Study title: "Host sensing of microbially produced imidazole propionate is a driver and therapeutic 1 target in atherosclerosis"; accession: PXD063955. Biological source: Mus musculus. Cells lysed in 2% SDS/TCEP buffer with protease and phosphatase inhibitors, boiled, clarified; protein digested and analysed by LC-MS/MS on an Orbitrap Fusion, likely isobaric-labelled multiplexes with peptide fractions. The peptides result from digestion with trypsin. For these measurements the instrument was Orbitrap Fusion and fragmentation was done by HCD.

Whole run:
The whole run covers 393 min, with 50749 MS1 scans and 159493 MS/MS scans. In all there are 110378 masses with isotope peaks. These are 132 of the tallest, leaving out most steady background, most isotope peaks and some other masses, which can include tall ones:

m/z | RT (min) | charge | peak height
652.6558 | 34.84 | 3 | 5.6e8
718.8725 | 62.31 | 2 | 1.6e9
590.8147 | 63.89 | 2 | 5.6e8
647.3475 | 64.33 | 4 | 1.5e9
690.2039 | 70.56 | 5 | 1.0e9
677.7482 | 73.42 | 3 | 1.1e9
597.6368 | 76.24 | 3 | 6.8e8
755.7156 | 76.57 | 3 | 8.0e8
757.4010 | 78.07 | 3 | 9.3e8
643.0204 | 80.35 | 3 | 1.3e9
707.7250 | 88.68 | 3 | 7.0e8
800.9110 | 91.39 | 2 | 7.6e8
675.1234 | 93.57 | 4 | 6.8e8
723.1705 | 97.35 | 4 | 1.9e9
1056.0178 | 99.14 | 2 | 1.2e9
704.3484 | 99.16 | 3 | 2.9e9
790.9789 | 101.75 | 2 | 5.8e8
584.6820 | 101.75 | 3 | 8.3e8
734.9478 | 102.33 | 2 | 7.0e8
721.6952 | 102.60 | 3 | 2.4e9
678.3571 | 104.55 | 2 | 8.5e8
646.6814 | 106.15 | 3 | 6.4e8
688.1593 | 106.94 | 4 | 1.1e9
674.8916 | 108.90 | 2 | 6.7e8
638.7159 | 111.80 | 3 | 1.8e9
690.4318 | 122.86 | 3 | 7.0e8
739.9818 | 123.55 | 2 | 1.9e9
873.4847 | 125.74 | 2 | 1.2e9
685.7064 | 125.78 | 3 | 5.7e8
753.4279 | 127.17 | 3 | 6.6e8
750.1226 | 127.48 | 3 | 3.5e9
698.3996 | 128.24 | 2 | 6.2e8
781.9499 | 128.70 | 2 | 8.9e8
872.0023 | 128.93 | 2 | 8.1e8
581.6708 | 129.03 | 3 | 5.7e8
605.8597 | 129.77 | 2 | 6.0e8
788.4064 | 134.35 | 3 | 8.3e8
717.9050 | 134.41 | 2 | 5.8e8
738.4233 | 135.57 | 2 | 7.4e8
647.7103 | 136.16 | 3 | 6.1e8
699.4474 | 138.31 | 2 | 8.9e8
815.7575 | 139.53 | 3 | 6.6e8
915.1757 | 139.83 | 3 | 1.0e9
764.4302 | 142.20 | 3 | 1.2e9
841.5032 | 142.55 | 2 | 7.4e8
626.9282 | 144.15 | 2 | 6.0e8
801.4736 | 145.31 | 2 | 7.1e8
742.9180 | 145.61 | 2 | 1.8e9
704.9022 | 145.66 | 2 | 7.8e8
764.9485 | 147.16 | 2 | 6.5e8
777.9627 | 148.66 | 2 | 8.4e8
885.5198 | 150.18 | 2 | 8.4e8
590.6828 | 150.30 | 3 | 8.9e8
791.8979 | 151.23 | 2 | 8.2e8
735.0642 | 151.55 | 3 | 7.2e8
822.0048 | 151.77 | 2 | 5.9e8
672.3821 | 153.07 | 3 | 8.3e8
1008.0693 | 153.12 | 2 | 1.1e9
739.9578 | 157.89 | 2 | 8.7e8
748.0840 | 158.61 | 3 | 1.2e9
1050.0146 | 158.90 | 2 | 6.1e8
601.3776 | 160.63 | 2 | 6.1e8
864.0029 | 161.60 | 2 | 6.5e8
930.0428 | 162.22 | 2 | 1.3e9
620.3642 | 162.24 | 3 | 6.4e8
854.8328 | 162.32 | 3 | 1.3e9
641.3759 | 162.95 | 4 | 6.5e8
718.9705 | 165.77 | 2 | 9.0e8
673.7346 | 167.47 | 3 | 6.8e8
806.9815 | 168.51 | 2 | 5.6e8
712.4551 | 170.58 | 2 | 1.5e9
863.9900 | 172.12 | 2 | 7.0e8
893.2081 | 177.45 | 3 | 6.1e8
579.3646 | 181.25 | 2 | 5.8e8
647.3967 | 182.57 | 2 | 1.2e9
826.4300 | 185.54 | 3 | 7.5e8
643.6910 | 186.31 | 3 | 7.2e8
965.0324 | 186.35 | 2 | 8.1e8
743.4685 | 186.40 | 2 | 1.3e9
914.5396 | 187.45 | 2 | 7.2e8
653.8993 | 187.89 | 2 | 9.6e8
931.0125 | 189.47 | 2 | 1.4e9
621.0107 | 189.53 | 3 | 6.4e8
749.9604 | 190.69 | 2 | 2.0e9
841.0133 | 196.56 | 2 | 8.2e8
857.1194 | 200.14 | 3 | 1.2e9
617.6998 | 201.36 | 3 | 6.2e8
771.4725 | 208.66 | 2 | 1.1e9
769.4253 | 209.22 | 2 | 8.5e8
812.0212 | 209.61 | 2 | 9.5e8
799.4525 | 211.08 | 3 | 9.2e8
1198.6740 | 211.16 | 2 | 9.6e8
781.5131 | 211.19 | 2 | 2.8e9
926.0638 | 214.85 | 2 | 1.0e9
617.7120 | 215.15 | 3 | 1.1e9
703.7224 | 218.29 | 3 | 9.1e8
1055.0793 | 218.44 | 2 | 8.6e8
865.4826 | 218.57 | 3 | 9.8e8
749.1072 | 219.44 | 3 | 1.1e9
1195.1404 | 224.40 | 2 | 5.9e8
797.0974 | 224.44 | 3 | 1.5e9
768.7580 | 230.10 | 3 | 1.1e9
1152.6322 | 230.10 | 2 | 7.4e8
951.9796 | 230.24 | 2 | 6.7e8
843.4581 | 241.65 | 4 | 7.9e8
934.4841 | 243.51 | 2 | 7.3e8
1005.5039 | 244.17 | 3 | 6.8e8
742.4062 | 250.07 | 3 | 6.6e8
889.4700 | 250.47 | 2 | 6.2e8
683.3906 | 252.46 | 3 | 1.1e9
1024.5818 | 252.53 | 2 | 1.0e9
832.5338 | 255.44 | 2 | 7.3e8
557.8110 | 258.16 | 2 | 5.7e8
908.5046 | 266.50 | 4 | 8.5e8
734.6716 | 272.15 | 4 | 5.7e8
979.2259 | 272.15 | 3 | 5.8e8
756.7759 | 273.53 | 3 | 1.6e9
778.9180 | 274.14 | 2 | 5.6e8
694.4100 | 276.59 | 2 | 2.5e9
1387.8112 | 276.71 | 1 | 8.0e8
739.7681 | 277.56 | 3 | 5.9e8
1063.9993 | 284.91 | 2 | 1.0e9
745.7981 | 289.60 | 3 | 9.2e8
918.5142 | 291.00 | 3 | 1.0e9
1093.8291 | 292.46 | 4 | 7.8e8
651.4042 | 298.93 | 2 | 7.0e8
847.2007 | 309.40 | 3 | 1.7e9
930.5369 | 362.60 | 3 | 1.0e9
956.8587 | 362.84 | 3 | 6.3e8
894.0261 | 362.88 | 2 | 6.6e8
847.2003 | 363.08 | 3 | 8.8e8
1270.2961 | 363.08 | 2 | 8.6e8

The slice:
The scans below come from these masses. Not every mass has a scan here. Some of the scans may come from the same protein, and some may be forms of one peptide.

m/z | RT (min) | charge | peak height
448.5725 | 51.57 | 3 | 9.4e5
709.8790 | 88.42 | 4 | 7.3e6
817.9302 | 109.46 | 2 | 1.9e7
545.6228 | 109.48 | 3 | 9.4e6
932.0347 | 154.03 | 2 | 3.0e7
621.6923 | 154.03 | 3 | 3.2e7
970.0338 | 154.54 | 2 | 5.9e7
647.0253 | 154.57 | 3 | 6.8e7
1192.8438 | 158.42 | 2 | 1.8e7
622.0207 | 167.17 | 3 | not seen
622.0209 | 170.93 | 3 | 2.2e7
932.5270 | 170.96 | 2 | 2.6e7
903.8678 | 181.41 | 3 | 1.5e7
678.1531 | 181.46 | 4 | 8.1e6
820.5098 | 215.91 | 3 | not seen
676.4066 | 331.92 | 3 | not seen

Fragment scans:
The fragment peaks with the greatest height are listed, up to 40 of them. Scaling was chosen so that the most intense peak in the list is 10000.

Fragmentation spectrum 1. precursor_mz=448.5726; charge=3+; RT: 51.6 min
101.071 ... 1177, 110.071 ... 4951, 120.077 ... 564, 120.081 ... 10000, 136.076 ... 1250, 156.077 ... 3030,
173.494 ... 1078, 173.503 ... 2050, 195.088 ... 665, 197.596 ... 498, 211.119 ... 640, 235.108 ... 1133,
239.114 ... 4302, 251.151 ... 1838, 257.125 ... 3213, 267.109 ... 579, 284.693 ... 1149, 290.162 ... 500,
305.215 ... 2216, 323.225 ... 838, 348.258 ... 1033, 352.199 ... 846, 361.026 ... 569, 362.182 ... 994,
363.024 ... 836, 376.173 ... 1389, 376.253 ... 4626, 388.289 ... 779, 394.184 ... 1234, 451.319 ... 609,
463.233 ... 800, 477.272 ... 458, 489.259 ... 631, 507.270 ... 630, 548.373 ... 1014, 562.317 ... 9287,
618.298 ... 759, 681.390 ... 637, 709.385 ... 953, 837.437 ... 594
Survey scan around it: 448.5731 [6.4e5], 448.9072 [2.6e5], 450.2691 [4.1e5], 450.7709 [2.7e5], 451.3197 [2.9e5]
Ions assigned: 120.081 immonium F | 562.317 b3+ | 110.071 immonium H | 376.253 b1+ | 239.114 y2-H2O+ | 257.125 y2+ | 156.077 y1+ | 305.215 whole tag | 251.151 int LH | 376.173 y3-H2O+ | 394.184 y3+ | 101.071 immonium Q | 348.258 a1+ | 709.385 b4+ | 352.199 int LHT | 618.298 y5-NH3+ | 681.390 a4+ | 489.259 y4-H2O+ | 507.270 y4+ | 837.437 b5+ | 197.596 y3++
Proposed peptide: (+304.21)-AADFQLHTH (high)

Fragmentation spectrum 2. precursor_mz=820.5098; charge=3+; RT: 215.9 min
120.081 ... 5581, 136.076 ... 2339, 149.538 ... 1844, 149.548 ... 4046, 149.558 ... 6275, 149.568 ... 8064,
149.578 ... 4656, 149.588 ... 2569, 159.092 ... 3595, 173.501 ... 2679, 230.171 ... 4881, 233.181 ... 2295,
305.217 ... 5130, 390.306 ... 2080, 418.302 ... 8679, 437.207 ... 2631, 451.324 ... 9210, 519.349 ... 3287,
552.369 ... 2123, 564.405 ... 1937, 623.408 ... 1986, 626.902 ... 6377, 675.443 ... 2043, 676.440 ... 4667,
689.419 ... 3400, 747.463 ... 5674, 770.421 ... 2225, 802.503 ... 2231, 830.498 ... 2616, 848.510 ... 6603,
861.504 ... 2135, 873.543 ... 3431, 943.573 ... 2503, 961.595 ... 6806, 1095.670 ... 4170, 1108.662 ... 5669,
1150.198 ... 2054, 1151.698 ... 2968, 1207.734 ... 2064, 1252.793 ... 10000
Ions assigned: 1252.793 y6+ | 451.324 y1+ | 418.302 b1+ | 961.595 b6+ | 848.510 b5+ | 626.902 y6++ | 747.463 b4+ | 1108.662 b7+ | 120.081 immonium F | 305.217 whole tag | 676.440 y7++ | 519.349 b2+ | 830.498 b5-H2O+ | 390.306 a1+ | 1207.734 b8+
Proposed peptide: (+304.21)-LTLDTIFVPNTGK(+304.21)K(+304.21) (high)

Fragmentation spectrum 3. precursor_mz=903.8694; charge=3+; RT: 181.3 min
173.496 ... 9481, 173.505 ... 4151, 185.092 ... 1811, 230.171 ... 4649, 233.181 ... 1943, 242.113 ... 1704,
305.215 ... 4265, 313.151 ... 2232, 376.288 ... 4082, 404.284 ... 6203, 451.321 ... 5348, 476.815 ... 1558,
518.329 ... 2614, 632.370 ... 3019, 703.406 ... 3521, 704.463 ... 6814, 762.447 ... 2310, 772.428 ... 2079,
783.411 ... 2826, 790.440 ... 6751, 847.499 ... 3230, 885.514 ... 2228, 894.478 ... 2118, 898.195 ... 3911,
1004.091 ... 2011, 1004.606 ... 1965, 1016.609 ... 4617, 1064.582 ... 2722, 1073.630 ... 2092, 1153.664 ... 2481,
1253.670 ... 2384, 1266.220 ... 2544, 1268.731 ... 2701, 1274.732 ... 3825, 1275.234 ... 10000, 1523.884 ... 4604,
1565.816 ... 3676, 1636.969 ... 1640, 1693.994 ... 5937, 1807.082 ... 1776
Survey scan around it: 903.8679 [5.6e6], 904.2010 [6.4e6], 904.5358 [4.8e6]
Ions assigned: 704.463 y4+ | 790.440 b5+ | 404.284 b1+ | 1693.994 y13+ | 451.321 y1+ | 1016.609 b7+ | 1523.884 y11+ | 305.215 whole tag | 376.288 a1+ | 898.195 parent-NH3+++ | 703.406 b4+ | 847.499 y13++ | 632.370 b3+ | 518.329 b2+ | 1153.664 y19++ | 762.447 y11++ | 885.514 b6-H2O+ | 1073.630 b8+ | 772.428 b5-H2O+ | 1807.082 y14+ | 1636.969 y12+
Proposed peptide: (+304.21)-VNNASLIGLGYTQTLRPGVK(+304.21) (high)

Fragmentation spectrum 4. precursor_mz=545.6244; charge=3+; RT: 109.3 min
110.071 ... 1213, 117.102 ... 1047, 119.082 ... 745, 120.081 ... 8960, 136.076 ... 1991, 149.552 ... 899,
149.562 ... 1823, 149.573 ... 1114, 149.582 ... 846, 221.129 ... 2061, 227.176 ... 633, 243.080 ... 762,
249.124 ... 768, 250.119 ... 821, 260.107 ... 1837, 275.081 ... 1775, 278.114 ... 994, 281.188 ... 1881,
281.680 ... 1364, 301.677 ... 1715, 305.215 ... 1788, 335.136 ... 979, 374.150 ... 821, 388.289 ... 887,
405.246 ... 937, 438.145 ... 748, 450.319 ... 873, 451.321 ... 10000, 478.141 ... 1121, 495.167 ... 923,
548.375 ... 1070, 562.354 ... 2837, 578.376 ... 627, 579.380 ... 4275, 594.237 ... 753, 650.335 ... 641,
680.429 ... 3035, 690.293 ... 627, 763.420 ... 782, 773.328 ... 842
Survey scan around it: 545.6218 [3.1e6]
Ions assigned: 451.321 y1+ | 120.081 immonium F | 579.380 y2+ | 680.429 y3+ | 562.354 y2-NH3+ | 221.129 int TF-CO | 136.076 immonium Y | 260.107 b2+ | 305.215 whole tag | 275.081 int C(+57.02)N | 281.680 y2-NH3++ | 278.114 int NY | 335.136 int NYG | 405.246 y4-H2O++ | 495.167 int C(+57.02)NYG | 250.119 int NY-CO | 374.150 b3+ | 249.124 int TF | 594.237 b5+ | 438.145 int C(+57.02)NY | 690.293 b6-NH3+
Proposed peptide: VC(+57.02)NYGLTFTQK(+304.21) (high)

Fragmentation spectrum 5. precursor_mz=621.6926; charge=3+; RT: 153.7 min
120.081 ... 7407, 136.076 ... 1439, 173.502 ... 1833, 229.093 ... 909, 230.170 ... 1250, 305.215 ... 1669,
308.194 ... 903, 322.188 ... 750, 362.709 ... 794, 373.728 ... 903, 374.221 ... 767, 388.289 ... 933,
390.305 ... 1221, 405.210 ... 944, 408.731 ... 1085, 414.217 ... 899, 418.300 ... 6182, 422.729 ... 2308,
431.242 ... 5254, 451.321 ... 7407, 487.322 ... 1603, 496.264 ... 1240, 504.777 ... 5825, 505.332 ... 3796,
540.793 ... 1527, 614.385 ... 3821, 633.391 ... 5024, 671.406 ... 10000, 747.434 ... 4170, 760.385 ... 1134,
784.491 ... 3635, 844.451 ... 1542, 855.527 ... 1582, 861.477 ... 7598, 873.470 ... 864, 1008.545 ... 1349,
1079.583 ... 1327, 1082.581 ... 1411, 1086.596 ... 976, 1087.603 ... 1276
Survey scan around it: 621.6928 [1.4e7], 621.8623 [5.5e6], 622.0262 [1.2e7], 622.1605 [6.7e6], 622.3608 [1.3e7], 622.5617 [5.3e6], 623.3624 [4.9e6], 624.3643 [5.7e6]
Ions assigned: 671.406 y3+ | 861.477 b5+ | 120.081 immonium F | 451.321 y1+ | 418.300 b1+ | 633.391 b3+ | 747.434 b4+ | 614.385 y2+ | 505.332 b2+ | 784.491 y4+ | 305.215 whole tag | 487.322 b2-H2O+ | 855.527 y5+ | 844.451 b5-NH3+ | 136.076 immonium Y | 1008.545 b6+ | 1079.583 b7+ | 390.305 a1+ | 229.093 int NN
Proposed peptide: (+304.21)-LSQNNFALGYK(+304.21) (high)

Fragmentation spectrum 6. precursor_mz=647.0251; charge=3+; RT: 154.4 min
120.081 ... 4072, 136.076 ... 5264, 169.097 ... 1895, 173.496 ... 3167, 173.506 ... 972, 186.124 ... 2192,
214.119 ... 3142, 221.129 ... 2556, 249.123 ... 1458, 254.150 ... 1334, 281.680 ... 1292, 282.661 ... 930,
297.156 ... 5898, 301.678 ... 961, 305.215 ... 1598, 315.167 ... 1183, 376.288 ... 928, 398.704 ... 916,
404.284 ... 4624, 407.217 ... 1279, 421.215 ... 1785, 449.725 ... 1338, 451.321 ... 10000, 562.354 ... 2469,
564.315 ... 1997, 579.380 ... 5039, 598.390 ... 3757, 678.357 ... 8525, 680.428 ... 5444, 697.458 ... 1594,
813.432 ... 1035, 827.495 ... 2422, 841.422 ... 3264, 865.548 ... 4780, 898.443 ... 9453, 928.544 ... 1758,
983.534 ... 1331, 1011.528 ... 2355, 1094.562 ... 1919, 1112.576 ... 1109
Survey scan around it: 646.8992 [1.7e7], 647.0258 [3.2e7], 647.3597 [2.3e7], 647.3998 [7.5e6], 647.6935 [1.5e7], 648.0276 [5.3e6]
Relative to scan 4, this peptide measures about 304.20 Da heavier. The peaks in common include that scan's y1+, y2+ and y3+. Moved by the same mass: that scan's b2+ to 564.315, b3+ to 678.357, b5+ to 898.443.
Ions assigned: 451.321 y1+ | 898.443 b5+ | 678.357 b3+ | 680.428 y3+ | 136.076 immonium Y | 579.380 y2+ | 404.284 b1+ | 120.081 immonium F | 841.422 b4+ | 221.129 int TF-CO | 562.354 y2-NH3+ | 827.495 y4+ | 1011.528 b6+ | 564.315 b2+ | 1094.562 b7-H2O+ | 928.544 y5+ | 305.215 whole tag | 249.123 int TF | 983.534 a6+ | 281.680 y2-NH3++ | 1112.576 b7+ | 813.432 a4+ | 376.288 a1+
Proposed peptide: (+304.21)-VC(+57.02)NYGLTFTQK(+304.21) (high)

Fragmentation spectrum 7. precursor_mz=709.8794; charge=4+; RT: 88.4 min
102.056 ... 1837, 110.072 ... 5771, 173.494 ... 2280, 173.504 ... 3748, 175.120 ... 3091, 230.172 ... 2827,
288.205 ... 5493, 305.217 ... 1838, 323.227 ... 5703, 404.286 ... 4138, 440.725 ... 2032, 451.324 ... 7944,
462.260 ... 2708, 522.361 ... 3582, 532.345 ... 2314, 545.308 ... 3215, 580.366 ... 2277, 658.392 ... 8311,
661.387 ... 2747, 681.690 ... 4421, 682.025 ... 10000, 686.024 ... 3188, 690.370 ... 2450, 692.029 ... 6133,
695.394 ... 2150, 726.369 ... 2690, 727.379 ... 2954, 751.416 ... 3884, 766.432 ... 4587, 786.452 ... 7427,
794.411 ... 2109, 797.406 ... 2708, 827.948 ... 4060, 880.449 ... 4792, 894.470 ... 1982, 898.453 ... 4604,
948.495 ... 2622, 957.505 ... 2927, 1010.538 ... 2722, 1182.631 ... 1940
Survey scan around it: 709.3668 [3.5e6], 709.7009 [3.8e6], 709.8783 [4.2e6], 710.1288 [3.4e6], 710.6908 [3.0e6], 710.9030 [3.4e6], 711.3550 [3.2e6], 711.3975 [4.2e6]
Ions assigned: 451.324 y1+ | 661.387 b3+ | 532.345 b2+ | 580.366 y2+ | 695.394 y3+ | 1182.631 y7+ | 102.056 immonium E
Proposed peptide: (+304.21)-RAETLM(+15.99)FSNNAVISMRDEK(+304.21) (fairly high) or (+304.21)-RAETLMFSNNAVISM(+15.99)RDEK(+304.21) (very low)

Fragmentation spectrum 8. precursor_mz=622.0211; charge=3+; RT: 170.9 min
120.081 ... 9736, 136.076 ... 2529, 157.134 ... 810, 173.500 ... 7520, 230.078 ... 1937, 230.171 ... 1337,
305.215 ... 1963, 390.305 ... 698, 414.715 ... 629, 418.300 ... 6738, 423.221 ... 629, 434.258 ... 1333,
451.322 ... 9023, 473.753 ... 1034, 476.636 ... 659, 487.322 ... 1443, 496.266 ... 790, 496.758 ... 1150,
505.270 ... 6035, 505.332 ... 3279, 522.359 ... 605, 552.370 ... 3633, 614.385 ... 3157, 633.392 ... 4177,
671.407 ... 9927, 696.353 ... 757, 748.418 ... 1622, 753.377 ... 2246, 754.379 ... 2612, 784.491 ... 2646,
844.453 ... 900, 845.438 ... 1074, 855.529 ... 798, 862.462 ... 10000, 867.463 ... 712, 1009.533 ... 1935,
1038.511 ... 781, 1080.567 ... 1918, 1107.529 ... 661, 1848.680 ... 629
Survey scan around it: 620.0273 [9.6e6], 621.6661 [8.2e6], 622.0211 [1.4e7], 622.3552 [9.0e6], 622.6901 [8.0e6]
Relative to scan 5, this peptide measures about 0.99 Da heavier. Shared peaks include that scan's b1+, b2+, b3+, y1+, y2+, y3+, y4+ and y5+. Shifted by that mass: that scan's b4+ to 748.418, b5+ to 862.462, b6+ to 1009.533, b7+ to 1080.567.
Ions assigned: 862.462 b5+ | 671.407 y3+ | 120.081 immonium F | 451.322 y1+ | 418.300 b1+ | 633.392 b3+ | 505.332 b2+ | 614.385 y2+ | 784.491 y4+ | 136.076 immonium Y | 305.215 whole tag | 230.078 int N(+0.98)N | 1009.533 b6+ | 1080.567 b7+ | 748.418 b4+ | 487.322 b2-H2O+ | 845.438 b5-NH3+ | 844.453 b5-H2O+ | 855.529 y5+ | 390.305 a1+
Proposed peptide: (+304.21)-LSQN(+0.98)NFALGYK(+304.21) (fairly high)

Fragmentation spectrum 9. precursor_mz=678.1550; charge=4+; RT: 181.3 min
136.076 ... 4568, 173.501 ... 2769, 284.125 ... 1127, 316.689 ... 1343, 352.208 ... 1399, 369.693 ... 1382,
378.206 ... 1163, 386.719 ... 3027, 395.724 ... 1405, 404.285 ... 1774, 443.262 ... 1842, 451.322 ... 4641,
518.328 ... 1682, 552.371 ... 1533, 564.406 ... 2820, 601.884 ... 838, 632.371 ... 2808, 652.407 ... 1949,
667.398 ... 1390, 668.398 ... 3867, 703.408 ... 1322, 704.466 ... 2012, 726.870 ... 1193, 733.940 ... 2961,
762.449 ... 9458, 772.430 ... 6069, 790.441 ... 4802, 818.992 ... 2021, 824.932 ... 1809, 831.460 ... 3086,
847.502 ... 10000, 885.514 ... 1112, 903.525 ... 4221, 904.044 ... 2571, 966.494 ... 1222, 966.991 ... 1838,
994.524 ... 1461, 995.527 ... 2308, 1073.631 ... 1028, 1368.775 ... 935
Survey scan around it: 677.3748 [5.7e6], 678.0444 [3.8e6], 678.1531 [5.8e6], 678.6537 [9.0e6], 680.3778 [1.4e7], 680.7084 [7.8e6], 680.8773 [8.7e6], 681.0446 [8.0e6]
Same neutral mass as scan 3, at another charge and at about the same time. The peaks in common include that scan's b3+, b4+, b5+, b8+, y1+, y4+, y11++ and y13++.
Ions assigned: 847.502 y13++ | 762.449 y11++ | 772.430 b5-H2O+ | 790.441 b5+ | 451.322 y1+ | 136.076 immonium Y | 903.525 b6+ | 733.940 y10++ | 632.371 b3+ | 904.044 y14++ | 818.992 y12++ | 704.466 y4+ | 652.407 y9++ | 404.285 b1+ | 518.328 b2+ | 703.408 b4+ | 885.514 b6-H2O+ | 1073.631 b8+ | 601.884 y8++
Proposed peptide: (+304.21)-VNNASLIGLGYTQTLRPGVK(+304.21) (high)

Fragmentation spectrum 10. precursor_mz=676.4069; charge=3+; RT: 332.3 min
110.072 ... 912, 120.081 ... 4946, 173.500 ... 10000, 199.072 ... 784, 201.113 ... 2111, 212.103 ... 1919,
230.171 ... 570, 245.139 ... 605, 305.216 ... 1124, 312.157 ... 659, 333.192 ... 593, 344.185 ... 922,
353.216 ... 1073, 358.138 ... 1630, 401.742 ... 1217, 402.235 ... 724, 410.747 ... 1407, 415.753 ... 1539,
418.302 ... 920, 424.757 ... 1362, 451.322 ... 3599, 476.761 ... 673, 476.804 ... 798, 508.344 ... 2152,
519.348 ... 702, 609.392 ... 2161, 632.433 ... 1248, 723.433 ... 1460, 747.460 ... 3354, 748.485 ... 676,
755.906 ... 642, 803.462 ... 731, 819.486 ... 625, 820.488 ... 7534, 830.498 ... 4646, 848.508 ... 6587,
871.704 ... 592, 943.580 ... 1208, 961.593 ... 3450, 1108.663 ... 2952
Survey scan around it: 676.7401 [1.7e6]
Compared with scan 2, this peptide measures about 432.31 Da lighter. The peaks in common include scan 2's b1+, b2+, b4+, b5+, b6+, b7+ and y1+. Shifted by that mass, divided by the ion's charge: that scan's y6+ to 820.488 (y5+ here), y6++ to 410.747 (y5++ here).
Ions assigned: 820.488 y5+ | 848.508 b5+ | 120.081 immonium F | 830.498 b5-H2O+ | 451.322 y1+ | 961.593 b6+ | 747.460 b4+ | 1108.663 b7+ | 609.392 y3+ | 508.344 y2+ | 212.103 int PN | 723.433 y4+ | 410.747 y5++ | 632.433 b3+ | 401.742 y5-H2O++ | 943.580 b6-H2O+ | 305.216 whole tag | 353.216 y4-H2O++ | 418.302 b1+ | 803.462 y5-NH3+ | 402.235 y5-NH3++ | 519.348 b2+
Proposed peptide: (+304.21)-LTLDTIFVPNTGK(+304.21) (high)

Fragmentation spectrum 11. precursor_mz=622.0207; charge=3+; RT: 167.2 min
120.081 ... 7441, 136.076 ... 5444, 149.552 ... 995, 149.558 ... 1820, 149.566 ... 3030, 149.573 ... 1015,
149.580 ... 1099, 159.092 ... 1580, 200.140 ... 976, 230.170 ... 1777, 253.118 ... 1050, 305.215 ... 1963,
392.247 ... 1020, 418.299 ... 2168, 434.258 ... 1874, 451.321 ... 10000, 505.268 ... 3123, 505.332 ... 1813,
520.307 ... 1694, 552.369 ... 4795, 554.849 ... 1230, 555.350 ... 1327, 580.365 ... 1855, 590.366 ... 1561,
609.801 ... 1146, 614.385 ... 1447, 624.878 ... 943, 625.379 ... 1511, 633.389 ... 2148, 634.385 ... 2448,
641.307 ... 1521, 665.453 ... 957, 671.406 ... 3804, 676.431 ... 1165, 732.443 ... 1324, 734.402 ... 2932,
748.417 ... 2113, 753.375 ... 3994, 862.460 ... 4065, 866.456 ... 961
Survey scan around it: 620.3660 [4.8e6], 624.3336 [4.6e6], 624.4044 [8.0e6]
The same precursor as scan 8, but 4 min earlier. The peaks in common include scan 8's b1+, b2+, b3+, b4+, b5+, y1+, y2+ and y3+.
Ions assigned: 451.321 y1+ | 120.081 immonium F | 136.076 immonium Y | 862.460 b5+ | 671.406 y3+ | 418.299 b1+ | 633.389 b3+ | 748.417 b4+ | 305.215 whole tag | 505.332 b2+ | 614.385 y2+
Proposed peptide: (+304.21)-LSQN(+0.98)NFALGYK(+304.21) (fairly high) or (+304.21)-LSQ(+0.98)NNFALGYK(+304.21) (very low)

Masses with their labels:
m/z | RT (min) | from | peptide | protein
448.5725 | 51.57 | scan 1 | (+304.21)-AADFQLHTH | Vdac3
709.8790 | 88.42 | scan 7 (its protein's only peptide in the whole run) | (+304.21)-RAETLM(+15.99)FSNNAVISMRDEK(+304.21) (site uncertain) | Kcnj5 (rests on one peptide)
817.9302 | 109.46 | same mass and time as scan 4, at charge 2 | VC(+57.02)NYGLTFTQK(+304.21) | Vdac3
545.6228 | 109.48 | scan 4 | VC(+57.02)NYGLTFTQK(+304.21) | Vdac3
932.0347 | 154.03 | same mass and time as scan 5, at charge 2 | (+304.21)-LSQNNFALGYK(+304.21) | Vdac3
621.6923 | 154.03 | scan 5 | (+304.21)-LSQNNFALGYK(+304.21) | Vdac3
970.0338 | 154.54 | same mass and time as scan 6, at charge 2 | (+304.21)-VC(+57.02)NYGLTFTQK(+304.21) | Vdac3
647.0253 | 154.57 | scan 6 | (+304.21)-VC(+57.02)NYGLTFTQK(+304.21) | Vdac3
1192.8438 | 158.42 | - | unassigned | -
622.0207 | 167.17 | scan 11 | (+304.21)-LSQN(+0.98)NFALGYK(+304.21) (site uncertain) | Vdac3
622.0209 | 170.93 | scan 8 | (+304.21)-LSQN(+0.98)NFALGYK(+304.21) | Vdac3
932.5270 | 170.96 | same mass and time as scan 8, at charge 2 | (+304.21)-LSQN(+0.98)NFALGYK(+304.21) | Vdac3
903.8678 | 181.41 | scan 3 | (+304.21)-VNNASLIGLGYTQTLRPGVK(+304.21) | Vdac3
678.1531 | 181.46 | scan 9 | (+304.21)-VNNASLIGLGYTQTLRPGVK(+304.21) | Vdac3
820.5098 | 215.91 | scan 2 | (+304.21)-LTLDTIFVPNTGK(+304.21)K(+304.21) | Vdac3
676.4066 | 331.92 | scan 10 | (+304.21)-LTLDTIFVPNTGK(+304.21) | Vdac3

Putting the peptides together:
- Scans 1, 2, 3, 4, 5, 6, 8, 9, 10 and 11: 6 peptides of Non-selective voltage-gated ion channel VDAC3 (Vdac3, Q60931). These scans cover residues 64-74, 97-110, 164-183 and 237-256 of its 283 residues.